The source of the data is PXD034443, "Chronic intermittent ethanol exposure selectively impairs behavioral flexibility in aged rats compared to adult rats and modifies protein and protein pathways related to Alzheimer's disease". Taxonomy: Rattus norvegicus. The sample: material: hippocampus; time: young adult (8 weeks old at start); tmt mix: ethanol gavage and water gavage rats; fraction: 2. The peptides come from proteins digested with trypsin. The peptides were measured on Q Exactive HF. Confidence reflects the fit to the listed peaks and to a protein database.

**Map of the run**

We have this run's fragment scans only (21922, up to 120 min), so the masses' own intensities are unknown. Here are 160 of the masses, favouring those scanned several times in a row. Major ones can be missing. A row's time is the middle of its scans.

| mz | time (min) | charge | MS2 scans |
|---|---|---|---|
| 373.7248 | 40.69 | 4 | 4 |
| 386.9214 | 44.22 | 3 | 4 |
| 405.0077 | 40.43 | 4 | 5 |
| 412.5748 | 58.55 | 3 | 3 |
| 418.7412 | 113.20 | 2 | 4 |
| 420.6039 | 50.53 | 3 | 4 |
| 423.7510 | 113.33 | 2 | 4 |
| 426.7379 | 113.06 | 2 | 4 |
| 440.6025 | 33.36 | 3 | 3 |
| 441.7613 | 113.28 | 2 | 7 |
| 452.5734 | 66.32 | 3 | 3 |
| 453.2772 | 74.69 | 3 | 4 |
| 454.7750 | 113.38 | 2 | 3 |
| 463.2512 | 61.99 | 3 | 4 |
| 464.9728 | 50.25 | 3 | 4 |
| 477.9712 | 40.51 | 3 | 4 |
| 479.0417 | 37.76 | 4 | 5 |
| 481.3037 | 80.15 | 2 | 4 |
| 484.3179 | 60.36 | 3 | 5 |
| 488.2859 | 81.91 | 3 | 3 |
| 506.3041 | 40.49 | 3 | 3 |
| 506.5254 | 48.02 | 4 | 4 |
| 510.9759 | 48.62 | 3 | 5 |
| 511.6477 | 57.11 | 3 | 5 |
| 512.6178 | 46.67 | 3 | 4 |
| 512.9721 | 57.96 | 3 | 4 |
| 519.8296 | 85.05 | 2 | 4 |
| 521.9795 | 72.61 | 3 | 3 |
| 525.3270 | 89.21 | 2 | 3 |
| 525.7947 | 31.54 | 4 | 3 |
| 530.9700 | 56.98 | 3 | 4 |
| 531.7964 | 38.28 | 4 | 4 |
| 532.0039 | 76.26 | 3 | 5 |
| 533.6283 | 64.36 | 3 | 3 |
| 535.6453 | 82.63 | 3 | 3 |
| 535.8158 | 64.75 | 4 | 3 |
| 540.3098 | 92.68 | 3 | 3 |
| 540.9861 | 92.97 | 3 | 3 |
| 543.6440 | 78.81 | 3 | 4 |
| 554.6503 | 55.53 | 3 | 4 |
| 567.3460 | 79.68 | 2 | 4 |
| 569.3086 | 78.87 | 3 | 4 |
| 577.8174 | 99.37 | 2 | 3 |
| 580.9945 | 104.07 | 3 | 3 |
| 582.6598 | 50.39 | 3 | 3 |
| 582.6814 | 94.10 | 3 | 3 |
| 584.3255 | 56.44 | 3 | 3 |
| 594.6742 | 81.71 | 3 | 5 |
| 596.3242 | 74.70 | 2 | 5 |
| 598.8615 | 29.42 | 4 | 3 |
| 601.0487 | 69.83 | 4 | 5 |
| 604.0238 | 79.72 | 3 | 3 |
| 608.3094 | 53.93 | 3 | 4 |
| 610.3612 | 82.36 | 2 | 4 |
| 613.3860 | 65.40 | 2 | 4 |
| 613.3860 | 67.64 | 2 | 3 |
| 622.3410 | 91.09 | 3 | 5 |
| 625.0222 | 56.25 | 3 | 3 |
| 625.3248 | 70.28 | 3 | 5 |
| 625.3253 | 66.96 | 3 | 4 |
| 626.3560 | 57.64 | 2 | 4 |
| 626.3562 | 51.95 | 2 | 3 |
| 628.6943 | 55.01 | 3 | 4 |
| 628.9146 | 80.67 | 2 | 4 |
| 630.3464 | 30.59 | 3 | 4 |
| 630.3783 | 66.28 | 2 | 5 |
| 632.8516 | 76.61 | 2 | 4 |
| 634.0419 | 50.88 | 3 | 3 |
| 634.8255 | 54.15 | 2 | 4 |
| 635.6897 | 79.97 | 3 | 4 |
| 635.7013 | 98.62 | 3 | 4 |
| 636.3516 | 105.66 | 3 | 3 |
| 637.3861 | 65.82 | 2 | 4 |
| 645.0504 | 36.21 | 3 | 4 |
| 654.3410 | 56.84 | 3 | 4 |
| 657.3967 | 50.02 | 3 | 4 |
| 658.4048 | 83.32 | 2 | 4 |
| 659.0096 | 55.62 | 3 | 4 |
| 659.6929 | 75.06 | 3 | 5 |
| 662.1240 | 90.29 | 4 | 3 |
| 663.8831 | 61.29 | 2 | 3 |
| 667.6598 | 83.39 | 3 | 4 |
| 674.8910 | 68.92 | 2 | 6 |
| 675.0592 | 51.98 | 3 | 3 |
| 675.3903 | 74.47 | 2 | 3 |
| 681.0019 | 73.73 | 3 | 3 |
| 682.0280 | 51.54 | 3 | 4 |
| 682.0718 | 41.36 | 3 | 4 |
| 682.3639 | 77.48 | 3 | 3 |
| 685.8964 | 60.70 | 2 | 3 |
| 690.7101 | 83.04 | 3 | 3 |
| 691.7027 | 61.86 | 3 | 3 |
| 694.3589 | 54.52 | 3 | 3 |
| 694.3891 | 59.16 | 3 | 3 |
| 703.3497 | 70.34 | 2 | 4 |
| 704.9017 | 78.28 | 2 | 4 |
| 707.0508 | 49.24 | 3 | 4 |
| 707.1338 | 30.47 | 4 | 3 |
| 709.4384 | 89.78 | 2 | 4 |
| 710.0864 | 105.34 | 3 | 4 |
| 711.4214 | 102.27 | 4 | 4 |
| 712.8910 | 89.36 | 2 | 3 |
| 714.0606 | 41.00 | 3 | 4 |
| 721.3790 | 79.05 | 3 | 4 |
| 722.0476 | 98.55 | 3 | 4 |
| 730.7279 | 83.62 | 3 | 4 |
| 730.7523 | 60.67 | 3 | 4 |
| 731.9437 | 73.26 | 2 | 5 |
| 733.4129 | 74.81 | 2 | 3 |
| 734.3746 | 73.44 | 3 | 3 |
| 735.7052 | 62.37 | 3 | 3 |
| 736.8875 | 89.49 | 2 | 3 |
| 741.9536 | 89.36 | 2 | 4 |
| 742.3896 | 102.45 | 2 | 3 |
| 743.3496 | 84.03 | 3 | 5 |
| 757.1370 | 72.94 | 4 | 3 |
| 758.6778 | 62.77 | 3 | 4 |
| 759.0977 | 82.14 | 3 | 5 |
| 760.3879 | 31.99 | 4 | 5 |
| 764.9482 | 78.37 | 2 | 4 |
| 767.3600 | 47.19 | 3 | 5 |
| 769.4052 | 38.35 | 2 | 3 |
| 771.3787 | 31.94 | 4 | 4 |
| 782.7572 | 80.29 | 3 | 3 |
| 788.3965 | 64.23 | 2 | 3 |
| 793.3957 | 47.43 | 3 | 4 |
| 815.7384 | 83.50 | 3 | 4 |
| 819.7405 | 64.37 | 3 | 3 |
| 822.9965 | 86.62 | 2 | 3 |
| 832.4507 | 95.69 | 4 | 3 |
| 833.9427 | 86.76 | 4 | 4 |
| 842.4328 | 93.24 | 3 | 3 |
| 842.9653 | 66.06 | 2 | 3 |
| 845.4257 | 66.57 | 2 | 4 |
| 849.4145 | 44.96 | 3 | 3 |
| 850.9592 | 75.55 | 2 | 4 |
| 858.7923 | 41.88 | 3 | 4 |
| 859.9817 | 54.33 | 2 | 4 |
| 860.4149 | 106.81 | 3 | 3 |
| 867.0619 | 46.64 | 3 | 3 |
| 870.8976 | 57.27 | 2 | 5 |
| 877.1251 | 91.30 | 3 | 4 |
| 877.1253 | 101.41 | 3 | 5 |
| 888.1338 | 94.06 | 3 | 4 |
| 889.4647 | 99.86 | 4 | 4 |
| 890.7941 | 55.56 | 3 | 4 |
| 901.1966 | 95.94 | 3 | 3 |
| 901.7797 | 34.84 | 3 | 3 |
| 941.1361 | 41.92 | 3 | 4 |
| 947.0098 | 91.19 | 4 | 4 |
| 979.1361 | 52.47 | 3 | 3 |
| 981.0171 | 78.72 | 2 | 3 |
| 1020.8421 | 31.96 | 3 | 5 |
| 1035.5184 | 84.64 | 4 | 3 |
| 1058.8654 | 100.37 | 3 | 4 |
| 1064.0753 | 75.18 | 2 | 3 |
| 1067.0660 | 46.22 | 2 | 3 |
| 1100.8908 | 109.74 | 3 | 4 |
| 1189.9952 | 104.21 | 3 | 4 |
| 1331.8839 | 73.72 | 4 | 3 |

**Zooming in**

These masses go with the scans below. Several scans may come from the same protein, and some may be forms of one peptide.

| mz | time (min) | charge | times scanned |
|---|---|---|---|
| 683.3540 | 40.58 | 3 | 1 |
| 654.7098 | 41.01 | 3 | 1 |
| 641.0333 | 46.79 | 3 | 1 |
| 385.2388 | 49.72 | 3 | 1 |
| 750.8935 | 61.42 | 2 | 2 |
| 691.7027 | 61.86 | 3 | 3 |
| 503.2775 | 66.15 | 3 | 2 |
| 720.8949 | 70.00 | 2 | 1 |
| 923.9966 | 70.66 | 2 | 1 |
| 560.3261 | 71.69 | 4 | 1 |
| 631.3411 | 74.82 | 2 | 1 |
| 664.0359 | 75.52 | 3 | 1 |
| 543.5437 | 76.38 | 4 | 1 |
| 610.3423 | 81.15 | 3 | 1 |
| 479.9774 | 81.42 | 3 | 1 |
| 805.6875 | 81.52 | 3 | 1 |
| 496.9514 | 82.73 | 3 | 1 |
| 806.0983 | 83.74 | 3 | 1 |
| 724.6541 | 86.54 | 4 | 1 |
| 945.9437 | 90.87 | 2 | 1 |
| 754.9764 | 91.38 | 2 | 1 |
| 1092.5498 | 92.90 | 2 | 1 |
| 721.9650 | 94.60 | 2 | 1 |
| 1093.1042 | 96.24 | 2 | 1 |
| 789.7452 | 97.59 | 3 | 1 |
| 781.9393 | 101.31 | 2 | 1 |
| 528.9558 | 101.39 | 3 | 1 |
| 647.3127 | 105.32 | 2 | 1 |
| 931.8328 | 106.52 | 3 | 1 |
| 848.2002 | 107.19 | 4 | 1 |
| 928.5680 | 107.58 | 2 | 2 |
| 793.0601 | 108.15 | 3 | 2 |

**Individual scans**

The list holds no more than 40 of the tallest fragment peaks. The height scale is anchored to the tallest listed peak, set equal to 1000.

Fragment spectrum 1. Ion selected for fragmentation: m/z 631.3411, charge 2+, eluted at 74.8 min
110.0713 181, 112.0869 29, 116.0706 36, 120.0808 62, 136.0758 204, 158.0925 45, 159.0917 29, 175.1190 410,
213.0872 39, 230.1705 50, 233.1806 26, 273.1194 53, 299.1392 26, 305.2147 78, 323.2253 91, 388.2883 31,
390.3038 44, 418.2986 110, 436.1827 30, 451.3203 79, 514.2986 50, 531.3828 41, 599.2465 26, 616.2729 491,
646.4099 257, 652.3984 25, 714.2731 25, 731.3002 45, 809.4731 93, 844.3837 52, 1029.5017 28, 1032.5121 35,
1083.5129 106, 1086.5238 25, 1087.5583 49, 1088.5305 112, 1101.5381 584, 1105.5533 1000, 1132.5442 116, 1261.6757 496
Peak annotations: 175.1190: y1 +R, 616.2729: y4 +YYD, 731.3002: y5 +D, 844.3837: y6 +L, 418.2986: b1 +[+304.2071]-L, 531.3828: b2 +L, 646.4099: b3 +D, 809.4731: b4 +Y, 1087.5583: b6 +YD, 158.0925: y1-NH3, 273.1194: y2-NH3, 436.1827: y3-NH3, 599.2465: y4-NH3, 714.2731: y5-NH3, 390.3038: a1, 1261.6757: precursor, 112.0869: imm R-NH3, 136.0758: imm Y, 305.2147: tag ion
Interpretation: [+304.2071]-LLDYYDR [99%]

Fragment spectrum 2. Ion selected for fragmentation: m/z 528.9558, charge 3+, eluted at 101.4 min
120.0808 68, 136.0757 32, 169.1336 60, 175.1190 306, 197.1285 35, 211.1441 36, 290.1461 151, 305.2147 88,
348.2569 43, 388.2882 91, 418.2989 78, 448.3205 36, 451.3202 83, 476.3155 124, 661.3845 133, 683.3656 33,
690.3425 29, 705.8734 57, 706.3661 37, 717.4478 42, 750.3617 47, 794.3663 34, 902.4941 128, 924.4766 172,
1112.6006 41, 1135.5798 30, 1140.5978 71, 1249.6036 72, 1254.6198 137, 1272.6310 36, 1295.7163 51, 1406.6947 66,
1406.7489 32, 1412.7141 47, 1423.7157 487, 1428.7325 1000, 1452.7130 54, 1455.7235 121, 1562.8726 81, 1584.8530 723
Peak annotations: 175.1190: y1 +R, 290.1461: y2 +D, 690.3425: y6, 902.4941: y8 +IV, 418.2989: b1 +[+304.2071]-L, 683.3656: b3 +QD[+21.9819], 1295.7163: b9, 1584.8530: precursor, 305.2147: tag ion
Interpretation: [+304.2071]-LQDIVSALEDR, carrying a sodium ion in place of a proton (+21.982 Da) at an undetermined site [90%]

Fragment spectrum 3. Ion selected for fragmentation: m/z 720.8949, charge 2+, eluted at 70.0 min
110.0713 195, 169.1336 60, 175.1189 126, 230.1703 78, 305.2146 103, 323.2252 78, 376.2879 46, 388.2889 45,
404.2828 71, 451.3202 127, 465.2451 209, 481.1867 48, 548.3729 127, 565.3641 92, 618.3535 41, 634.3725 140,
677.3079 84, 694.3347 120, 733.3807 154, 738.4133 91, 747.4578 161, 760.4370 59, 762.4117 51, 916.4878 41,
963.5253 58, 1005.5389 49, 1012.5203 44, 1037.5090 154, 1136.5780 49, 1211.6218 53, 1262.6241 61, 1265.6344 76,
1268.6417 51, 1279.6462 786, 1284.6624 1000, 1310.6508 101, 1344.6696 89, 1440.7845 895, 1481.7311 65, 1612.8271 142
Peak annotations: 175.1189: y1 +R, 694.3347: y5, 1037.5090: y8 +TEI, 404.2828: b1 +[+304.2071]-V, 634.3725: b3 +TE, 747.4578: b4 +I, 481.1867: y3-NH3, 677.3079: y5-NH3, 376.2879: a1, 1440.7845: precursor, 305.2146: tag ion
Interpretation: [+304.2071]-VTEIPVC[+57.0215]YR [99%]

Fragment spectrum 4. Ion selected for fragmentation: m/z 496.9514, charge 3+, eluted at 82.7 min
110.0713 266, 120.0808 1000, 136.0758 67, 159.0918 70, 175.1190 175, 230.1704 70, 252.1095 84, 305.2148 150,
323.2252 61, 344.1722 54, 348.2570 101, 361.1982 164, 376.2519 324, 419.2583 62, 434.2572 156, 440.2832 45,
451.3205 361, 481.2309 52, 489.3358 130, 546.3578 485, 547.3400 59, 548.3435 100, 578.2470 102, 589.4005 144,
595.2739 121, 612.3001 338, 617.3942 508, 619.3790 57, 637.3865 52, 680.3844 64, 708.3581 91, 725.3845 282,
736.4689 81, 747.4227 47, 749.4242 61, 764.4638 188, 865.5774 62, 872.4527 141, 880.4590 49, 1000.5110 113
Peak annotations: 175.1190: y1 +R, 361.1982: y2 +W, 612.3001: y4 +NH, 725.3845: y5 +L, 872.4527: y6 +F, 1000.5110: y8 +GA, 376.2519: b1 +[+304.2071]-A, 489.3358: b2 +L, 546.3578: b3 +G, 617.3942: b4 +A, 764.4638: b5 +F, 344.1722: y2-NH3, 481.2309: y3-NH3, 595.2739: y4-NH3, 708.3581: y5-NH3, 348.2570: a1, 589.4005: a4, 736.4689: a5, 252.1095: internal NH, 110.0713: imm H, 120.0808: imm F, 159.0918: imm W, 305.2148: tag ion
Interpretation: [+304.2071]-ALGAFLNHWR [99%]

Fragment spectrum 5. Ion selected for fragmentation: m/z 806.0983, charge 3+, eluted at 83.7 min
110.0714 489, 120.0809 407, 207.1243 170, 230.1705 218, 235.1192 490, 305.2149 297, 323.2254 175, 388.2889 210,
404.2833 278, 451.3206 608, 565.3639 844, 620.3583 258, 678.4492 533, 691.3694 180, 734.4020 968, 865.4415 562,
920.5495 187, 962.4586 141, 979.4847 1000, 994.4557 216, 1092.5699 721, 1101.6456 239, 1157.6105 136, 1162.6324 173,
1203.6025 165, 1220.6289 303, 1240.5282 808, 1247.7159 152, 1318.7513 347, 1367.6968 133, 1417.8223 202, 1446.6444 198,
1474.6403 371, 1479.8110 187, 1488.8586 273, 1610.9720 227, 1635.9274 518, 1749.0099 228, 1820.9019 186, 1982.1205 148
Peak annotations: 451.3206: y1 +K[+304.2071], 565.3639: y2 +N, 678.4492: y3 +L, 920.5495: y5 +NQ, 404.2833: b1 +[+304.2071]-V, 620.3583: b3 +SE, 734.4020: b4 +N, 865.4415: b5 +M, 979.4847: b6 +N, 1092.5699: b7 +L, 1220.6289: b8 +Q, 1367.6968: b9 +F, 962.4586: b6-NH3, 1203.6025: b8-NH3, 120.0809: imm F, 305.2149: tag ion
Interpretation: [+304.2071]-VSENMNLQFENQLNK[+304.2071] [99%]

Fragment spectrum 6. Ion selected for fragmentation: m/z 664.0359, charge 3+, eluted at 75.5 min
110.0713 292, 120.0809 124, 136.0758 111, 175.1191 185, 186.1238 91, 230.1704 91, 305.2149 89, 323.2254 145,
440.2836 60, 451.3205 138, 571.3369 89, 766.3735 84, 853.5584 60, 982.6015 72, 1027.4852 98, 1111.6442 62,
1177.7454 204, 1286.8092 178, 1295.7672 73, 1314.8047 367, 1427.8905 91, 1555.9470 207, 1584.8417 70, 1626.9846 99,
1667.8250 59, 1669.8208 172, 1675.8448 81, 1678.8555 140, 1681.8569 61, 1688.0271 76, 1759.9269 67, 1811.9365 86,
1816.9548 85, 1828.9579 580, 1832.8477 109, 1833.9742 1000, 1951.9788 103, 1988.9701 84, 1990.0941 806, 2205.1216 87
Peak annotations: 175.1191: y1 +R, 853.5584: y4 +VFK[+304.2071], 982.6015: y5 +E, 1111.6442: y6 +E, 1295.7672: y8 +AL, 1584.8417: y10 +C[+57.0215]E, 766.3735: b4, 1990.0941: precursor, 120.0809: imm F, 305.2149: tag ion
Interpretation: [+304.2071]-TC[+57.0215]EALEEVFK[+304.2071]R [90%]

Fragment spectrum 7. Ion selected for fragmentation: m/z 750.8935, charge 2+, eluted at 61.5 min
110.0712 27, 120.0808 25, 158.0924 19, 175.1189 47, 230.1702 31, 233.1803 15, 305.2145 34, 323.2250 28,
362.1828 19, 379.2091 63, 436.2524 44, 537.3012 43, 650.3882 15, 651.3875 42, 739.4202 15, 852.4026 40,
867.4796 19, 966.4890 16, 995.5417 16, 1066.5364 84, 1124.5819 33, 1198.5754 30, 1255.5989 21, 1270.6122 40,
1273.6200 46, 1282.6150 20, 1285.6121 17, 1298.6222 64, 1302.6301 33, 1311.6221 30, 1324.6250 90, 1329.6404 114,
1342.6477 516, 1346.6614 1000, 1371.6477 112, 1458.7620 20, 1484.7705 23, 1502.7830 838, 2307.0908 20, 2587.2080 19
Peak annotations: 175.1189: y1 +R, 379.2091: y3 +FG, 436.2524: b1 +[+304.2071]-M, 537.3012: b2 +T, 650.3882: b3 +I, 158.0924: y1-NH3, 362.1828: y3-NH3, 120.0808: imm F, 305.2145: tag ion
Interpretation: [+304.2071]-MTISQQEFGR [90%]

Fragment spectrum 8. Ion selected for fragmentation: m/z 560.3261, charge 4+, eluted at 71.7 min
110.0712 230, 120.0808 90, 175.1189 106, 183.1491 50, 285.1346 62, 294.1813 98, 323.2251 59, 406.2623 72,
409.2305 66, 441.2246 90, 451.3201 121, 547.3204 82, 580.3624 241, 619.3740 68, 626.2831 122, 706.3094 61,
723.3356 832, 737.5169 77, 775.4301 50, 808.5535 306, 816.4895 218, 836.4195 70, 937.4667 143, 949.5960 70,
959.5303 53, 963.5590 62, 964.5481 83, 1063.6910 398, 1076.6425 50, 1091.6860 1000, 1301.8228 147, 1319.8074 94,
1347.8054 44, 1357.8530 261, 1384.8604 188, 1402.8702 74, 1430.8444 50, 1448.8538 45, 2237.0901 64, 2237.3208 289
Peak annotations: 175.1189: y1 +R, 409.2305: y3 +PH, 285.1346: y4^2 +C[+57.0215], 626.2831: y5 +G, 723.3356: y6 +P, 836.4195: y7 +L, 937.4667: y8 +T, 737.5169: b1 +[+304.2071]-K[+304.2071], 808.5535: b2 +A, 1091.6860: b4 +PW, 1301.8228: b6 +PL, 1402.8702: b7 +T, 706.3094: y6-NH3, 1384.8604: b7-H2O, 1063.6910: a4, 110.0712: imm H
Interpretation: [+304.2071]-K[+304.2071]APWPLTLPGC[+57.0215]PHR [99%]

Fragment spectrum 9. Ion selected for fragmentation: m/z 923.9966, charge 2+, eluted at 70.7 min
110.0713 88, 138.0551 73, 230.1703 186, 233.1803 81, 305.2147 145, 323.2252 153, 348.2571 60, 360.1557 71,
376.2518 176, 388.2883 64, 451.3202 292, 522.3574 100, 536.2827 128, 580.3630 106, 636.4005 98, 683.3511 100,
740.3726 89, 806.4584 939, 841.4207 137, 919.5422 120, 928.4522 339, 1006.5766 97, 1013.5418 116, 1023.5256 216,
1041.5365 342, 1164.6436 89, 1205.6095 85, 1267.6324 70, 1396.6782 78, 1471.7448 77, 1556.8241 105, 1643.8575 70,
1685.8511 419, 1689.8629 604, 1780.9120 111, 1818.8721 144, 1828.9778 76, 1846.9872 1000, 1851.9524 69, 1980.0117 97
Peak annotations: 451.3202: y1 +K[+304.2071], 580.3630: y2 +E, 806.4584: y4 +PE, 919.5422: y5 +L, 1006.5766: y6 +S, 1164.6436: y8 +GT, 1471.7448: y10 +C[+57.0215]F, 376.2518: b1 +[+304.2071]-A, 536.2827: b2 +C[+57.0215], 683.3511: b3 +F, 740.3726: b4 +G, 841.4207: b5 +T, 928.4522: b6 +S, 1041.5365: b7 +L, 1267.6324: b9 +PE, 1396.6782: b10 +E, 1023.5256: b7-H2O, 348.2571: a1, 1013.5418: a7, 1846.9872: precursor, 305.2147: tag ion
Interpretation: [+304.2071]-AC[+57.0215]FGTSLPEEK[+304.2071] [99%]

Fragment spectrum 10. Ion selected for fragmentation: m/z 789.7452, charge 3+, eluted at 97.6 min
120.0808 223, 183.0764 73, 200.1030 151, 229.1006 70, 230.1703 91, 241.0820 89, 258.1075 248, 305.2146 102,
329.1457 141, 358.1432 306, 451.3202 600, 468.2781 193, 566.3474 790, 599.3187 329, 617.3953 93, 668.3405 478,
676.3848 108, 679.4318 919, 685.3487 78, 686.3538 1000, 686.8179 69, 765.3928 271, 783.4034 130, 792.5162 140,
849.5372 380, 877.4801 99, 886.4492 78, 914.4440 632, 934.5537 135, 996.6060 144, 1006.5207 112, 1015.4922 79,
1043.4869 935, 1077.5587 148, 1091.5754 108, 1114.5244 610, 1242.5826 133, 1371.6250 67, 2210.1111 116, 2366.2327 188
Peak annotations: 451.3202: y1 +K[+304.2071], 566.3474: y2 +D, 679.4318: y3 +L, 792.5162: y4 +I, 849.5372: y5 +G, 996.6060: y6 +F, 468.2781: b1 +[+304.2071]-Y, 599.3187: b2 +M, 686.3538: b3 +S, 783.4034: b4 +P, 914.4440: b5 +M, 1043.4869: b6 +E, 1114.5244: b7 +A, 1242.5826: b8 +Q, 1371.6250: b9 +E, 668.3405: b3-H2O, 765.3928: b4-H2O, 886.4492: a5, 1015.4922: a6, 200.1030: internal AQ, 229.1006: internal PM, 258.1075: internal QE, 329.1457: internal EAQ, 358.1432: internal PME, 120.0808: imm F, 305.2146: tag ion
Interpretation: [+304.2071]-YMSPMEAQEFGILDK[+304.2071] [99%]

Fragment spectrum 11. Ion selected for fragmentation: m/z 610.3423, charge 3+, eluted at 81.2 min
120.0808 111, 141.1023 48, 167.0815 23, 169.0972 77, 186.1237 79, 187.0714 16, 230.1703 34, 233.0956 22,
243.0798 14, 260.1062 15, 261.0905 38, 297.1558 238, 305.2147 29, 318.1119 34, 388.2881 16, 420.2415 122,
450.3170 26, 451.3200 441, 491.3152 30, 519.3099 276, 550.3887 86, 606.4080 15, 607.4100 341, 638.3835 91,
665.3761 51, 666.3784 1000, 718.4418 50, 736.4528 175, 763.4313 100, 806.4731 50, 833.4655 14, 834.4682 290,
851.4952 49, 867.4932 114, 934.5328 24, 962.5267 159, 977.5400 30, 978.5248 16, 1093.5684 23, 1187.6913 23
Peak annotations: 451.3200: y1 +K[+304.2071], 550.3887: y2 +V, 607.4100: y3 +G, 736.4528: y4 +E, 867.4932: y5 +M, 420.2415: b1 +[+304.2071]-D, 519.3099: b2 +V, 666.3784: b3 +F, 763.4313: b4 +P, 834.4682: b5 +A, 962.5267: b6 +Q, 1093.5684: b7 +M, 718.4418: y4-H2O, 977.5400: y6-H2O, 978.5248: y6-NH3, 491.3152: a2, 638.3835: a3, 806.4731: a5, 934.5328: a6, 141.1023: internal PA-CO, 169.0972: internal PA, 187.0714: internal EG, 233.0956: internal ME-CO, 243.0798: internal ME-H2O, 260.1062: internal QM, 261.0905: internal ME, 297.1558: internal PAQ, 318.1119: internal MEG, 120.0808: imm F, 305.2147: tag ion
Interpretation: [+304.2071]-DVFPAQMEGVK[+304.2071] [99%]

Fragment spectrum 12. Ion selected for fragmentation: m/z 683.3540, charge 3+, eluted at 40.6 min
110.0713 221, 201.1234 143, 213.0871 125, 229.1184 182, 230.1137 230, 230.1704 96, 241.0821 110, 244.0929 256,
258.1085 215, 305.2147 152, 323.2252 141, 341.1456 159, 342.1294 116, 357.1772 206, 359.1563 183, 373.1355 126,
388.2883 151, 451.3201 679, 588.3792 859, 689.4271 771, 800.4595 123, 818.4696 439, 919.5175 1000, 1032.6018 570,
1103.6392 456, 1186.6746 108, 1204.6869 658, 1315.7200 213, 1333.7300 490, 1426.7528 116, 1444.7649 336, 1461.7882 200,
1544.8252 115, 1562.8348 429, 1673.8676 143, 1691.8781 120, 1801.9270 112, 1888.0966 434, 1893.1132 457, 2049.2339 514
Peak annotations: 451.3201: y1 +K[+304.2071], 588.3792: y2 +H, 689.4271: y3 +T, 818.4696: y4 +E, 919.5175: y5 +T, 1032.6018: y6 +L, 1103.6392: y7 +A, 1204.6869: y8 +T, 1333.7300: y9 +E, 1461.7882: y10 +Q, 1562.8348: y11 +T, 1691.8781: y12 +E, 229.1184: b2 +ID, 357.1772: b3 +Q, 800.4595: y4-H2O, 1186.6746: y8-H2O, 1315.7200: y9-H2O, 1444.7649: y10-NH3, 1544.8252: y11-H2O, 1673.8676: y12-H2O, 1801.9270: y13-H2O, 201.1234: a2, 230.1137: internal TQ, 244.0929: internal DQ, 258.1085: internal QE, 341.1456: internal QET-H2O, 359.1563: internal QET, 373.1355: internal DQE, 110.0713: imm H, 305.2147: tag ion
Interpretation: IDQETQETALTETHK[+304.2071] [99%]

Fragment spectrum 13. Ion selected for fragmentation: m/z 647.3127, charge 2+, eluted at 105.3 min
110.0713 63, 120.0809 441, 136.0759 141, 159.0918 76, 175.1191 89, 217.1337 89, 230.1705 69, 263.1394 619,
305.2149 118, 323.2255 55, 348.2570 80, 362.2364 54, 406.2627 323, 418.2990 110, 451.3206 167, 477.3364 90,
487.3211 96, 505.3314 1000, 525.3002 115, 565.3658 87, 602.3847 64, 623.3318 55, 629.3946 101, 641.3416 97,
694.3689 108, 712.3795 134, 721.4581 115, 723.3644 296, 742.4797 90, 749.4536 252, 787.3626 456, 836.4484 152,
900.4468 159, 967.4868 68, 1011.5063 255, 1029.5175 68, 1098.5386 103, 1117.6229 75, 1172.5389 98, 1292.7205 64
Peak annotations: 263.1394: y2 +PF, 362.2364: b1 +[+304.2071]-G, 525.3002: b2 +Y, 787.3626: b4 +M[+15.9949]D, 900.4468: b5 +L, 723.3644: b4-CH4SO, 836.4484: b5-CH4SO, 967.4868: b6-CH4SO, 120.0809: imm F, 136.0759: imm Y, 305.2149: tag ion
Interpretation: [+304.2071]-GYM[+15.9949]DLMPF [99%]

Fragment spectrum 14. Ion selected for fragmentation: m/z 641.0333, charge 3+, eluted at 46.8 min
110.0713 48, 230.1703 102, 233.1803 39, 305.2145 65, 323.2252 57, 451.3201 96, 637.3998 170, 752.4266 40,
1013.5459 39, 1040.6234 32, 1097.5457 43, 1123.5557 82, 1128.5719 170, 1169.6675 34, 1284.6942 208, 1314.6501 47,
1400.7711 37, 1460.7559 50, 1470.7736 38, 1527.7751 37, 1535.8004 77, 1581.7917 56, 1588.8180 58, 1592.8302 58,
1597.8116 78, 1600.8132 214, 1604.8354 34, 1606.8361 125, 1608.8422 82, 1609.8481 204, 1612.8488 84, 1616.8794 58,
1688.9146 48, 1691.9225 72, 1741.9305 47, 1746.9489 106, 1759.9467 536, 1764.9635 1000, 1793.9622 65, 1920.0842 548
Peak annotations: 451.3201: y1 +K[+304.2071], 637.3998: y2 +W, 752.4266: y3 +D, 1097.5457: y6 +SEE, 1040.6234: b4, 1169.6675: b5 +E, 1284.6942: b6 +D, 1470.7736: b7 +W, 305.2145: tag ion
Interpretation: [+304.2071]-SK[+304.2071]SEEDWK[+304.2071] [90%]

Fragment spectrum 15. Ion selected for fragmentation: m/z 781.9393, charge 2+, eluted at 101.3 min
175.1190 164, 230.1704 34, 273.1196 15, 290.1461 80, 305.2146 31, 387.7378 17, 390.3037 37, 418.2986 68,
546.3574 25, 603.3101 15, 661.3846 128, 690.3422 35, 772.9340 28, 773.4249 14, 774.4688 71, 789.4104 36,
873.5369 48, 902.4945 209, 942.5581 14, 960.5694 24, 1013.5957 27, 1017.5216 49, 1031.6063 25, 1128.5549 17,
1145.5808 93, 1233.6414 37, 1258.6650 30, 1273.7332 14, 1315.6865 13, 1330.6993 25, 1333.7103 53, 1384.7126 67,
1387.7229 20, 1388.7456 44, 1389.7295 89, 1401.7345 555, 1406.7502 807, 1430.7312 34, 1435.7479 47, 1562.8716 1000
Against scan 2, this peptide measures about 21.98 Da lighter. The peaks in common include scan 2's b1, y1, y2, y6 and y8. Shifted by that mass: that scan's b3 to 661.3846, b9 to 1273.7332.
Peak annotations: 175.1190: y1 +R, 290.1461: y2 +D, 603.3101: y5 +ALE, 690.3422: y6 +S, 789.4104: y7 +V, 902.4945: y8 +I, 1017.5216: y9 +D, 1145.5808: y10 +Q, 418.2986: b1 +[+304.2071]-L, 546.3574: b2 +Q, 661.3846: b3 +D, 774.4688: b4 +I, 873.5369: b5 +V, 960.5694: b6 +S, 1031.6063: b7 +A, 1273.7332: b9 +LE, 273.1196: y2-NH3, 1128.5549: y10-NH3, 942.5581: b6-H2O, 1013.5957: b7-H2O, 390.3037: a1, 772.9340: precursor-H2O^2, 773.4249: precursor-NH3^2, 1562.8716: precursor, 305.2146: tag ion
Interpretation: [+304.2071]-LQDIVSALEDR [99%]

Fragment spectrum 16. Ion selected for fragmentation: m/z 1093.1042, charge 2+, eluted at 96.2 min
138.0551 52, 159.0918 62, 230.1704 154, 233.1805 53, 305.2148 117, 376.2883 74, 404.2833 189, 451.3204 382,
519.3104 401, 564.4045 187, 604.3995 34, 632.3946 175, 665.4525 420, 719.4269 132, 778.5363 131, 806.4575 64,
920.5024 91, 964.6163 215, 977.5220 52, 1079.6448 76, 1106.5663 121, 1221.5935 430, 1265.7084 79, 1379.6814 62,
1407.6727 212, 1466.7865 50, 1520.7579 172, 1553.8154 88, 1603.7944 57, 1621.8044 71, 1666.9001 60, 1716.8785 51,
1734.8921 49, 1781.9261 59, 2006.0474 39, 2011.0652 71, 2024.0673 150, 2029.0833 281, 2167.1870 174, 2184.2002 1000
Peak annotations: 451.3204: y1 +K[+304.2071], 564.4045: y2 +L, 665.4525: y3 +T, 778.5363: y4 +I, 964.6163: y5 +W, 1079.6448: y6 +D, 1265.7084: y8 +GE, 1466.7865: y10 +SN, 1553.8154: y11 +S, 1666.9001: y12 +I, 1781.9261: y13 +D, 404.2833: b1 +[+304.2071]-V, 519.3104: b2 +D, 632.3946: b3 +I, 719.4269: b4 +S, 806.4575: b5 +S, 920.5024: b6 +N, 977.5220: b7 +G, 1106.5663: b8 +E, 1221.5935: b9 +D, 1407.6727: b10 +W, 1520.7579: b11 +I, 1621.8044: b12 +T, 1734.8921: b13 +L, 1603.7944: b12-H2O, 1716.8785: b13-H2O, 376.2883: a1, 604.3995: a3, 1379.6814: a10, 159.0918: imm W, 305.2148: tag ion
Interpretation: [+304.2071]-VDISSNGEDWITLK[+304.2071] [99%]

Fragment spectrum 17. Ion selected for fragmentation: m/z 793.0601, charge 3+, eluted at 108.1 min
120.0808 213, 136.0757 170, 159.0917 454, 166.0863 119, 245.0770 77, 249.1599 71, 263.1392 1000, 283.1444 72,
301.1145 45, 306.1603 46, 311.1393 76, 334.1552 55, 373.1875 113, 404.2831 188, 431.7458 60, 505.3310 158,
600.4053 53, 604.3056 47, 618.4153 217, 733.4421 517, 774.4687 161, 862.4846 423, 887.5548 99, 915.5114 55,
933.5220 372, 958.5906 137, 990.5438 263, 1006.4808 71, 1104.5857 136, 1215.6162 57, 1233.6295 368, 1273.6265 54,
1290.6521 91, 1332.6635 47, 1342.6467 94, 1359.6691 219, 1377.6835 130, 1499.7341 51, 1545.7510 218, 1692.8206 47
Peak annotations: 166.0863: y1 +F, 263.1392: y2 +P, 404.2831: b1 +[+304.2071]-V, 505.3310: b2 +T, 618.4153: b3 +L, 733.4421: b4 +D, 862.4846: b5 +E, 933.5220: b6 +A, 990.5438: b7 +G, 1104.5857: b8 +N, 1233.6295: b9 +E, 1290.6521: b10 +G, 1377.6835: b11 +S, 373.1875: y3-H2O, 600.4053: b3-H2O, 915.5114: b6-H2O, 1215.6162: b9-H2O, 1273.6265: b10-NH3, 1359.6691: b11-H2O, 1545.7510: b12-H2O, 1692.8206: b13-H2O, 245.0770: internal DE, 283.1444: internal FY-CO, 301.1145: internal GNE, 306.1603: internal WF-CO, 311.1393: internal FY, 334.1552: internal WF, 120.0808: imm F, 136.0757: imm Y, 159.0917: imm W
Interpretation: [+304.2071]-VTLDEAGNEGSWFYIQPF [99%]

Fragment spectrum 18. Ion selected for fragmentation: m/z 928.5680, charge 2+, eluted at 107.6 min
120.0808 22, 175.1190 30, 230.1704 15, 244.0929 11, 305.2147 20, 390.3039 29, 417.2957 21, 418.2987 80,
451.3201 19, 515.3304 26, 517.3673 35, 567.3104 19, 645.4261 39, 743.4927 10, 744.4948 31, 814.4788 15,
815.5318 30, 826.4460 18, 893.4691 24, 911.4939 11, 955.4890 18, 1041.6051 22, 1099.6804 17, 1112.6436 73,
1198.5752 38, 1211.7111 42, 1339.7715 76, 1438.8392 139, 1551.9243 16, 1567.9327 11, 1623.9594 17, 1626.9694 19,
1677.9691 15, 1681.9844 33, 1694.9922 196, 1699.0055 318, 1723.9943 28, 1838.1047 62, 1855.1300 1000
Peak annotations: 175.1190: y1 +R, 515.3304: y4 +NIL, 814.4788: y7 +GLE, 1041.6051: y9 +LN, 1112.6436: y10 +A, 1211.7111: y11 +V, 1339.7715: y12 +Q, 1438.8392: y13 +V, 418.2987: b1 +[+304.2071]-I, 517.3673: b2 +V, 645.4261: b3 +Q, 744.4948: b4 +V, 815.5318: b5 +A, 1099.6804: b8 +LNG, 911.4939: y8-NH3, 390.3039: a1, 305.2147: tag ion
Interpretation: [+304.2071]-IVQVALNGLENILR [99%]

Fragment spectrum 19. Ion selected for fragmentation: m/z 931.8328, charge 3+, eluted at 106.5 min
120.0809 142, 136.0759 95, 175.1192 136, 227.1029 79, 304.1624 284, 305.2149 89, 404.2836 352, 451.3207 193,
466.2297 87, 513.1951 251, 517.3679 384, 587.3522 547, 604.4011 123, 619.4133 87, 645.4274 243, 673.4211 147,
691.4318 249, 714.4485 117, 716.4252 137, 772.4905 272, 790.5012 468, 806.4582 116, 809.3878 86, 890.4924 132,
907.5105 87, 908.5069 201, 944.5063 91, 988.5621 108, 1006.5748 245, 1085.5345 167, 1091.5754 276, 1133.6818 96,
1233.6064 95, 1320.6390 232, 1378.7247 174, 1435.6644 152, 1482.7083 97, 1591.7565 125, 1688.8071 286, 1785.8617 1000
Peak annotations: 175.1192: y1 +R, 587.3522: y5, 944.5063: y8 +ELD, 1091.5754: y9 +F, 1378.7247: y12 +SSI, 604.4011: b3 +[+304.2071]-SLV, 691.4318: b4 +S, 790.5012: b5 +V, 673.4211: b4-H2O, 772.4905: b5-H2O, 513.1951: internal PEGND, 120.0809: imm F, 305.2149: tag ion
Interpretation: [+304.2071]-SLVSVPEGNDISSIFELDPTTLR [90%]

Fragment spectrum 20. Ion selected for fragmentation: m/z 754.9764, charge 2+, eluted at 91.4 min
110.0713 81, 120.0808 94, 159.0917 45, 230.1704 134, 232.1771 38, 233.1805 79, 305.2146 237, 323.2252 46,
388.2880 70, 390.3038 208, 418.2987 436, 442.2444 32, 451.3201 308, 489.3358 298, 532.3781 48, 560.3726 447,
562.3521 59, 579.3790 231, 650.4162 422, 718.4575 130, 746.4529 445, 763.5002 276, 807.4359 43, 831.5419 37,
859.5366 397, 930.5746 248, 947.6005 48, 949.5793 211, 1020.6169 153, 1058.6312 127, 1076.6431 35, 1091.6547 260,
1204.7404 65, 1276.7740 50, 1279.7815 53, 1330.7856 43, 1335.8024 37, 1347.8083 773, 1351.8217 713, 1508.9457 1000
Peak annotations: 451.3201: y1 +K[+304.2071], 579.3790: y2 +Q, 650.4162: y3 +A, 763.5002: y4 +L, 949.5793: y5 +W, 1020.6169: y6 +A, 1091.6547: y7 +A, 418.2987: b1 +[+304.2071]-I, 489.3358: b2 +A, 560.3726: b3 +A, 746.4529: b4 +W, 859.5366: b5 +L, 930.5746: b6 +A, 1058.6312: b7 +Q, 562.3521: y2-NH3, 390.3038: a1, 532.3781: a3, 718.4575: a4, 831.5419: a5, 1508.9457: precursor, 442.2444: internal AAWL, 159.0917: imm W, 305.2146: tag ion
Interpretation: [+304.2071]-IAAWLAQK[+304.2071] [99%]

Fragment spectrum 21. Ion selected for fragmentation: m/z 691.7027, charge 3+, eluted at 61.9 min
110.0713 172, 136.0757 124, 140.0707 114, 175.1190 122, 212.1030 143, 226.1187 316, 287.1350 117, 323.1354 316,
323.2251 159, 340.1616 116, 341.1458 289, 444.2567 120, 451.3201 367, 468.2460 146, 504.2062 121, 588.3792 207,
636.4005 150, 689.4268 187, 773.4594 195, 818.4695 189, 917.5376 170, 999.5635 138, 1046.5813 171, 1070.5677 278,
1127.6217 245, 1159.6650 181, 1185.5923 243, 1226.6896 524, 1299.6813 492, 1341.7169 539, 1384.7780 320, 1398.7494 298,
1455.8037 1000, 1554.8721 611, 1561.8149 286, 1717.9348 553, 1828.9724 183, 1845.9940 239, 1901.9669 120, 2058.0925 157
Peak annotations: none
Interpretation: no confident match

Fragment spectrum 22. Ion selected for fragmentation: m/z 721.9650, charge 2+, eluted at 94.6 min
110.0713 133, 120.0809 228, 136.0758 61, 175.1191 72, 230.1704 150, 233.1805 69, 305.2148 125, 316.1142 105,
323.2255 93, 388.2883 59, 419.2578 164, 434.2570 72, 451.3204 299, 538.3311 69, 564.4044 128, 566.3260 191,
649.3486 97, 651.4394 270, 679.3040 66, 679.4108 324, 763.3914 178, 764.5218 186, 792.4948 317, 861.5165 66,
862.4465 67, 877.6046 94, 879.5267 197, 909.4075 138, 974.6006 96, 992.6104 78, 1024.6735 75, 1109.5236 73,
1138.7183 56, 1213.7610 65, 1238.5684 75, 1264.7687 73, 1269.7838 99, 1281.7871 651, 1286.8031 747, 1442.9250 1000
Peak annotations: 451.3204: y1 +K[+304.2071], 564.4044: y2 +L, 651.4394: y3 +S, 764.5218: y4 +L, 877.6046: y5 +L, 1024.6735: y6 +F, 419.2578: b1 +[+304.2071]-N, 566.3260: b2 +F, 679.4108: b3 +L, 792.4948: b4 +L, 879.5267: b5 +S, 992.6104: b6 +L, 861.5165: b5-H2O, 974.6006: b6-H2O, 538.3311: a2, 1442.9250: precursor, 120.0809: imm F, 305.2148: tag ion
Interpretation: [+304.2071]-NFLLSLK[+304.2071] [99%]

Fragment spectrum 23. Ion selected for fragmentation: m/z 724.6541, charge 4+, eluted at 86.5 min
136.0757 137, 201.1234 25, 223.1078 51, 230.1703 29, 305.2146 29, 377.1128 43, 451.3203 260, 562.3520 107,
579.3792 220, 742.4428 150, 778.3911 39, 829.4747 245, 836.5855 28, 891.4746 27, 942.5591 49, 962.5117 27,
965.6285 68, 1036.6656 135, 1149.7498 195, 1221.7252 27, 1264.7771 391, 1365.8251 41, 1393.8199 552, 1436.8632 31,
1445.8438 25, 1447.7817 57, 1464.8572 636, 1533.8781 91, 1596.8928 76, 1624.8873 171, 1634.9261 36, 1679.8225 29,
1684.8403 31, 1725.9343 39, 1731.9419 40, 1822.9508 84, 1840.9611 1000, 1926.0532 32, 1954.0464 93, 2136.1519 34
Peak annotations: 451.3203: y1 +K[+304.2071], 579.3792: y2 +Q, 742.4428: y3 +Y, 829.4747: y4 +S, 942.5591: y5 +L, 836.5855: b2 +[+304.2071]-K[+304.2071]V, 965.6285: b3 +E, 1036.6656: b4 +A, 1149.7498: b5 +L, 1264.7771: b6 +D, 1393.8199: b7 +E, 1464.8572: b8 +A, 1624.8873: b9 +C[+57.0215], 1725.9343: b10 +T, 1840.9611: b11 +D, 1954.0464: b12 +L, 562.3520: y2-NH3, 1822.9508: b11-H2O, 2136.1519: b14-H2O, 1365.8251: a7, 1436.8632: a8, 1596.8928: a9, 1926.0532: a12, 201.1234: internal LS, 377.1128: internal C[+57.0215]TD, 136.0757: imm Y, 305.2146: tag ion
Interpretation: [+304.2071]-K[+304.2071]VEALDEAC[+57.0215]TDLLSYQK[+304.2071] [99%]

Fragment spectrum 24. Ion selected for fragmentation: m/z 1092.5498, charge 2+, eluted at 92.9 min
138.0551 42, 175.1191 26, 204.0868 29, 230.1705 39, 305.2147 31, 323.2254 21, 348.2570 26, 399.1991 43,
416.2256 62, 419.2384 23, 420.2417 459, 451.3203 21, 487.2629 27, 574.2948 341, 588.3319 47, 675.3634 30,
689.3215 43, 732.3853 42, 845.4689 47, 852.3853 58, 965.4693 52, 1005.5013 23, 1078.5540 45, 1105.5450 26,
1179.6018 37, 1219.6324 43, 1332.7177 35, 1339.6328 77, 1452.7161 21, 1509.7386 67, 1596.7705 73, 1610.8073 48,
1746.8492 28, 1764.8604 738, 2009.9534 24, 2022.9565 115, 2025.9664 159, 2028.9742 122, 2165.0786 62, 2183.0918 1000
Peak annotations: 175.1191: y1 +R, 416.2256: y4 +PSG, 487.2629: y5 +A, 574.2948: y6 +S, 689.3215: y7 +D, 852.3853: y8 +Y, 965.4693: y9 +L, 1078.5540: y10 +L, 1179.6018: y11 +T, 1339.6328: y12 +C[+57.0215], 1452.7161: y13 +I, 1509.7386: y14 +G, 1596.7705: y15 +S, 1764.8604: y17 +PA, 420.2417: b1 +[+304.2071]-D, 588.3319: b3 +PA, 675.3634: b4 +S, 732.3853: b5 +G, 845.4689: b6 +I, 1005.5013: b7 +C[+57.0215], 1219.6324: b9 +TL, 1332.7177: b10 +L, 1610.8073: b12 +YD, 399.1991: y4-NH3, 1746.8492: y17-H2O, 305.2147: tag ion
Interpretation: [+304.2071]-DPASGIC[+57.0215]TLLYDSAPSGR [99%]

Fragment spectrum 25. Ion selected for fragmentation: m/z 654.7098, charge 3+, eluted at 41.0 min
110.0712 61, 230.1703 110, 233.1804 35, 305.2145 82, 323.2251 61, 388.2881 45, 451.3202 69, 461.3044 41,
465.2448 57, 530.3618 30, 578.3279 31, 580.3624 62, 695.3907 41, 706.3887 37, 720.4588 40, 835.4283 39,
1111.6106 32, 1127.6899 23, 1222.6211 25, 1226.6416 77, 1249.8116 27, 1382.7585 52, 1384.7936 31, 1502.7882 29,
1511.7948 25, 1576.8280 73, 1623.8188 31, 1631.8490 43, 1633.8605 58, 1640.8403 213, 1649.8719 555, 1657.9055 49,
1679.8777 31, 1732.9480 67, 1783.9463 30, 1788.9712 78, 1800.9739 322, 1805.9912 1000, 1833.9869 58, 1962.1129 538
Peak annotations: 451.3202: y1 +K[+304.2071], 580.3624: y2 +E, 695.3907: y3 +D, 1127.6899: y4 +K[+304.2071], 1384.7936: y6 +QE, 465.2448: b1 +[+304.2071]-C[+57.0215], 578.3279: b2 +I, 706.3887: b3 +Q, 835.4283: b4 +E, 1382.7585: b6 +K[+304.2071]D, 1511.7948: b7 +E, 1962.1129: precursor, 305.2145: tag ion
Interpretation: [+304.2071]-C[+57.0215]IQEK[+304.2071]DEK[+304.2071] [90%]

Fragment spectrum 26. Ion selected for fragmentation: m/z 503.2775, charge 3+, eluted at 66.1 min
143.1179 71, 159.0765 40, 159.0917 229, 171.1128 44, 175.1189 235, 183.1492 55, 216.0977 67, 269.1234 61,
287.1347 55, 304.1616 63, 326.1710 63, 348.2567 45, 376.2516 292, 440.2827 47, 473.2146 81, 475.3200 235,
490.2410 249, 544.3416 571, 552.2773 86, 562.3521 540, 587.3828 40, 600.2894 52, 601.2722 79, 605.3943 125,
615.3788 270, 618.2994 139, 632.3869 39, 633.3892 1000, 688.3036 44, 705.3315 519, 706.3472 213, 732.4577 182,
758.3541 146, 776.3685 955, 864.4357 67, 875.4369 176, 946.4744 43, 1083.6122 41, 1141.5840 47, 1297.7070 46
Peak annotations: 175.1189: y1 +R, 304.1616: y2 +E, 490.2410: y3 +W, 618.2994: y4 +Q, 705.3315: y5 +S, 776.3685: y6 +A, 875.4369: y7 +V, 946.4744: y8 +A, 376.2516: b1 +[+304.2071]-A, 475.3200: b2 +V, 562.3521: b3 +S, 633.3892: b4 +A, 732.4577: b5 +V, 287.1347: y2-NH3, 473.2146: y3-NH3, 600.2894: y4-H2O, 601.2722: y4-NH3, 688.3036: y5-NH3, 758.3541: y6-H2O, 544.3416: b3-H2O, 615.3788: b4-H2O, 348.2567: a1, 605.3943: a4, 143.1179: internal AV-CO, 159.0765: internal SA, 171.1128: internal AV, 216.0977: internal SQ, 159.0917: imm W
Interpretation: [+304.2071]-AVSAVASQWER [99%]

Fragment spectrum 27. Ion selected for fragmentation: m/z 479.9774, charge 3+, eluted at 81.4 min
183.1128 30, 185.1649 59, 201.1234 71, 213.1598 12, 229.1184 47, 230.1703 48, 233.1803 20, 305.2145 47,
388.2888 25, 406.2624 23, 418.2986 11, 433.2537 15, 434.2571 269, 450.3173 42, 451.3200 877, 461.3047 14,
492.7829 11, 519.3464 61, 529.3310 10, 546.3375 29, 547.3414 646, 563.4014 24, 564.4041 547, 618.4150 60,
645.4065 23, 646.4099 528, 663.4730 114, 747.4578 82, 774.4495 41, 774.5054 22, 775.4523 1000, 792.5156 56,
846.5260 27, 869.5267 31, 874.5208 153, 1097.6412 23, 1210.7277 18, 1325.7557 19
Peak annotations: 451.3200: y1 +K[+304.2071], 564.4041: y2 +I, 663.4730: y3 +V, 792.5156: y4 +E, 434.2571: b1 +[+304.2071]-E, 547.3414: b2 +L, 646.4099: b3 +V, 775.4523: b4 +E, 874.5208: b5 +V, 774.5054: y4-H2O, 529.3310: b2-H2O, 406.2624: a1, 519.3464: a2, 618.4150: a3, 747.4578: a4, 846.5260: a5, 185.1649: internal LV-CO, 201.1234: internal VE-CO, 213.1598: internal LV, 229.1184: internal VE, 305.2145: tag ion
Interpretation: [+304.2071]-ELVEVIK[+304.2071] [99%]

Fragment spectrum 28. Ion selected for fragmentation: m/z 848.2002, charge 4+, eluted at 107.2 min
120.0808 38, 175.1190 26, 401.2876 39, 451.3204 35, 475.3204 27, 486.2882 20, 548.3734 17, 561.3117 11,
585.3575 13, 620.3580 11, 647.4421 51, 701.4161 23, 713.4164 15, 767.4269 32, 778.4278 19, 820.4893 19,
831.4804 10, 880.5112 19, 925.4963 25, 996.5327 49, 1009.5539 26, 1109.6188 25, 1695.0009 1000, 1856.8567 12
Peak annotations: 451.3204: y1 +K[+304.2071], 647.4421: y3 +PV, 620.3580: b3 +[+304.2071]-DLS, 767.4269: b4 +F, 880.5112: b5 +L, 1009.5539: b6 +E, 1856.8567: b13, 120.0808: imm F
Interpretation: [+304.2071]-DLSFLESDC[+57.0215]DEQLLITVAFNQPVK[+304.2071] [90%]

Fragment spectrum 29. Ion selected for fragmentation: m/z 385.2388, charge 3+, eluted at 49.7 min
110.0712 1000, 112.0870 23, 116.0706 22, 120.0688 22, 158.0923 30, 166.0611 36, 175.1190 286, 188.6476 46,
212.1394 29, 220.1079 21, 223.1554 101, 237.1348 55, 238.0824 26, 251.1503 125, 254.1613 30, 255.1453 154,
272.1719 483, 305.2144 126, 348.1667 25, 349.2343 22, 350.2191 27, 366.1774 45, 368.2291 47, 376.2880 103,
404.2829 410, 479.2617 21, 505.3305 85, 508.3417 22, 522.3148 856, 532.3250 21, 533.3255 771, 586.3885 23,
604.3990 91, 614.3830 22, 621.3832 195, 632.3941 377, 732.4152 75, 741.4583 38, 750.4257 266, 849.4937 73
Peak annotations: 175.1190: y1 +R, 272.1719: y2 +P, 522.3148: y4 +HL, 621.3832: y5 +V, 750.4257: y6 +E, 404.2829: b1 +[+304.2071]-V, 533.3255: b2 +E, 632.3941: b3 +V, 158.0923: y1-NH3, 254.1613: y2-H2O, 255.1453: y2-NH3, 368.2291: y3-NH3, 732.4152: y6-H2O, 614.3830: b3-H2O, 376.2880: a1, 505.3305: a2, 604.3990: a3, 223.1554: internal HL-CO, 237.1348: internal VH, 251.1503: internal HL, 348.1667: internal EVH-H2O, 350.2191: internal VHL, 366.1774: internal EVH, 479.2617: internal EVHL, 110.0712: imm H, 112.0870: imm R-NH3, 305.2144: tag ion
Interpretation: [+304.2071]-VEVHLPR [99%]

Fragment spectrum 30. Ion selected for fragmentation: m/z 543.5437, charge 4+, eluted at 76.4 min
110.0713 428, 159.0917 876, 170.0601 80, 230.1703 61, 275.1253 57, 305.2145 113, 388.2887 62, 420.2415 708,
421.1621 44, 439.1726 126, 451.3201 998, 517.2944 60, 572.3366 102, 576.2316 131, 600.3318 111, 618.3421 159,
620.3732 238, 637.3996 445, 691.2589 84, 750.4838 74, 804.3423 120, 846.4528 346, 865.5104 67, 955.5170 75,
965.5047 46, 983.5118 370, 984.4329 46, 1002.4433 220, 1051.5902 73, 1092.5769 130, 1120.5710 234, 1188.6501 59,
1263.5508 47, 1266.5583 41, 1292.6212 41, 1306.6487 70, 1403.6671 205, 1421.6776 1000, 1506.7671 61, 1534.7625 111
Peak annotations: 451.3201: y1 +K[+304.2071], 637.3996: y2 +W, 750.4838: y3 +L, 865.5104: y4 +D, 1051.5902: y5 +W, 1188.6501: y6 +H, 420.2415: b1 +[+304.2071]-D, 517.2944: b2 +P, 618.3421: b3 +T, 846.4528: b5 +LD, 983.5118: b6 +H, 1120.5710: b7 +H, 1306.6487: b8 +W, 1421.6776: b9 +D, 1534.7625: b10 +L, 620.3732: y2-NH3, 600.3318: b3-H2O, 965.5047: b6-H2O, 1403.6671: b9-H2O, 955.5170: a6, 1092.5769: a7, 1506.7671: a10, 275.1253: internal HH, 439.1726: internal HWD, 576.2316: internal DHHW, 110.0713: imm H, 159.0917: imm W, 305.2145: tag ion
Interpretation: [+304.2071]-DPTLDHHWDLWK[+304.2071] [99%]

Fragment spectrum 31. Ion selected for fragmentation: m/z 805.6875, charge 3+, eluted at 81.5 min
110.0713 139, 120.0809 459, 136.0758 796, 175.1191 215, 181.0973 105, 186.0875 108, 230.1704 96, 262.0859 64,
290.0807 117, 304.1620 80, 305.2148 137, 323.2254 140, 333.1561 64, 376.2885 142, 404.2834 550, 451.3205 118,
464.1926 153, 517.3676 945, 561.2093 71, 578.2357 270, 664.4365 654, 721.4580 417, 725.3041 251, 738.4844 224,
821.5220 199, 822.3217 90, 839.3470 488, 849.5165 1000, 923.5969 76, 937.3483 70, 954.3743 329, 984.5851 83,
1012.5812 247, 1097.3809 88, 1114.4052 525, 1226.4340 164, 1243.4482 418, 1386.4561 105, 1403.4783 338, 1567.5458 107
Peak annotations: 175.1191: y1 +R, 304.1620: y2 +E, 464.1926: y3 +C[+57.0215], 578.2357: y4 +N, 725.3041: y5 +F, 839.3470: y6 +N, 954.3743: y7 +D, 1114.4052: y8 +C[+57.0215], 1243.4482: y9 +E, 1403.4783: y10 +C[+57.0215], 404.2834: b1 +[+304.2071]-V, 517.3676: b2 +I, 664.4365: b3 +F, 721.4580: b4 +G, 849.5165: b5 +Q, 1012.5812: b6 +Y, 561.2093: y4-NH3, 822.3217: y6-NH3, 937.3483: y7-NH3, 1097.3809: y8-NH3, 1386.4561: y10-NH3, 376.2885: a1, 821.5220: a5, 984.5851: a6, 186.0875: internal GQ, 262.0859: internal C[+57.0215]E-CO, 290.0807: internal C[+57.0215]E, 333.1561: internal FGQ, 120.0809: imm F, 136.0758: imm Y, 305.2148: tag ion
Interpretation: [+304.2071]-VIFGQYC[+57.0215]EC[+57.0215]DNFNC[+57.0215]ER [99%]

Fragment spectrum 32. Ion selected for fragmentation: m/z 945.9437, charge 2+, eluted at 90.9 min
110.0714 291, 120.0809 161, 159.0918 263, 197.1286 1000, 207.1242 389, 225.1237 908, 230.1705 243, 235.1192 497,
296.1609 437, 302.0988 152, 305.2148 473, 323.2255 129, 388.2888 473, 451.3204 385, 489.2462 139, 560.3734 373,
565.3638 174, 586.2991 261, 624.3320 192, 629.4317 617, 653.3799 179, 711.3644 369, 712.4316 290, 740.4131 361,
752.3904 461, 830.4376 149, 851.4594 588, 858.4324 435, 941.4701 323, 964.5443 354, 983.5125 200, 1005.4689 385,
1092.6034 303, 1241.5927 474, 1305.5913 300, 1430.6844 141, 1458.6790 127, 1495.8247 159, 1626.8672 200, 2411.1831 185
Peak annotations: none
Interpretation: unknown

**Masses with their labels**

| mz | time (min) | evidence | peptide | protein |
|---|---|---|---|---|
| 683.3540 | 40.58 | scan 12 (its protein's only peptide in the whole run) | IDQETQETALTETHK[+304.2071] | Fmn2 (rests on one peptide) |
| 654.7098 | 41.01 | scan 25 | [+304.2071]-C[+57.0215]IQEK[+304.2071]DEK[+304.2071] | Ktn1 |
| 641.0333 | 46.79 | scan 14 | [+304.2071]-SK[+304.2071]SEEDWK[+304.2071] | Osbpl1a |
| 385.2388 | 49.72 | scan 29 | [+304.2071]-VEVHLPR | Phka1 |
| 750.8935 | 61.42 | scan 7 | [+304.2071]-MTISQQEFGR | Psmd4 |
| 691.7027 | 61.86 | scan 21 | not assigned | - |
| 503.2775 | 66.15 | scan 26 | [+304.2071]-AVSAVASQWER | Osbpl1a |
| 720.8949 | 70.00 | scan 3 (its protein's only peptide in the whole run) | [+304.2071]-VTEIPVC[+57.0215]YR | Lrch2 (rests on one peptide) |
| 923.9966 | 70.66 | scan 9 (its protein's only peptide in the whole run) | [+304.2071]-AC[+57.0215]FGTSLPEEK[+304.2071] | Sdhaf3 (rests on one peptide) |
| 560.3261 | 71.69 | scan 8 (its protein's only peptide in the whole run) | [+304.2071]-K[+304.2071]APWPLTLPGC[+57.0215]PHR | Acp2 (rests on one peptide) |
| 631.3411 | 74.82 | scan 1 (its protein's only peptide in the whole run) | [+304.2071]-LLDYYDR | Acsf3 (rests on one peptide) |
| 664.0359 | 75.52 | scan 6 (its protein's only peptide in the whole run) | [+304.2071]-TC[+57.0215]EALEEVFK[+304.2071]R | Ppp1r37 (rests on one peptide) |
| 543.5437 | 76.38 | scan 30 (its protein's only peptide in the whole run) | [+304.2071]-DPTLDHHWDLWK[+304.2071] | Ctss (rests on one peptide) |
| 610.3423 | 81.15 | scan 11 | [+304.2071]-DVFPAQMEGVK[+304.2071] | Tomm40l |
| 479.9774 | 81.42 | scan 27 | [+304.2071]-ELVEVIK[+304.2071] | Itpr1 |
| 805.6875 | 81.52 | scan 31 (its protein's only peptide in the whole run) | [+304.2071]-VIFGQYC[+57.0215]EC[+57.0215]DNFNC[+57.0215]ER | Itgb2 (rests on one peptide) |
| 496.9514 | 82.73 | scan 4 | [+304.2071]-ALGAFLNHWR | Tomm40l |
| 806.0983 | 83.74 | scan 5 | [+304.2071]-VSENMNLQFENQLNK[+304.2071] | Ccar1 |
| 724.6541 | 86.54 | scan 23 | [+304.2071]-K[+304.2071]VEALDEAC[+57.0215]TDLLSYQK[+304.2071] | Phka1 |
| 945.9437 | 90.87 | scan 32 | not assigned | - |
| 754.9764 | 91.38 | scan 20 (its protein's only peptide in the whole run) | [+304.2071]-IAAWLAQK[+304.2071] | Ctsf (rests on one peptide) |
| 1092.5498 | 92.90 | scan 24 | [+304.2071]-DPASGIC[+57.0215]TLLYDSAPSGR | Phka1 |
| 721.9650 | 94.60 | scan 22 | [+304.2071]-NFLLSLK[+304.2071] | Ktn1 |
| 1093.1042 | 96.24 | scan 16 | [+304.2071]-VDISSNGEDWITLK[+304.2071] | Nrp1 |
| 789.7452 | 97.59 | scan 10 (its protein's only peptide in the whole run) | [+304.2071]-YMSPMEAQEFGILDK[+304.2071] | Clpp (rests on one peptide) |
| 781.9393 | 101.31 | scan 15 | [+304.2071]-LQDIVSALEDR | Itpr1 |
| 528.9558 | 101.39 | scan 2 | [+304.2071]-LQDIVSALEDR with a sodium ion in place of a proton (+21.982 Da); the site is not settled | Itpr1 |
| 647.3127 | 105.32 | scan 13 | [+304.2071]-GYM[+15.9949]DLMPF | Txnl1 |
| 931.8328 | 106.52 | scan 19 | [+304.2071]-SLVSVPEGNDISSIFELDPTTLR | Itpr1 |
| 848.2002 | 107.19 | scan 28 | [+304.2071]-DLSFLESDC[+57.0215]DEQLLITVAFNQPVK[+304.2071] | Txnl1 |
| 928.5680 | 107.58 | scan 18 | [+304.2071]-IVQVALNGLENILR | Kpna1 (or a close relative) |
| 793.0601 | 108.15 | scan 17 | [+304.2071]-VTLDEAGNEGSWFYIQPF | Itpr1 |

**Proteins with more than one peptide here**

- Scans 2, 15, 17, 19 and 27: 4 peptides of Inositol 1,4,5-trisphosphate-gated calcium channel ITPR1 (Itpr1, P29994). These scans cover residues 149-166, 354-376, 1604-1614 and 2120-2126 of its 2750 residues.
- Scans 4 and 11: 2 peptides of Mitochondrial import receptor subunit TOM40B (Tomm40l, A4F267). These scans cover residues 39-49 and 287-296 of its 308 residues.
- Scans 13 and 28: 2 peptides of Thioredoxin-like protein 1 (Txnl1, Q920J4). These scans cover residues 122-129 and 153-176 of its 289 residues.
- Scans 14 and 26: 2 peptides of Oxysterol-binding protein-related protein 1 (Osbpl1a, Q8K4M9). These scans cover residues 610-620 and 908-915 of its 950 residues.
- Scans 22 and 25: 2 peptides of Kinectin 1 (Ktn1, A0A8I6A4W2). These scans cover residues 288-294 and 738-745 of its 1325 residues.
- Scans 23, 24 and 29: 3 peptides of Phosphorylase b kinase regulatory subunit alpha, skeletal muscle isoform (Phka1, Q64649). These scans cover residues 751-757, 838-854 and 1198-1215 of its 1242 residues.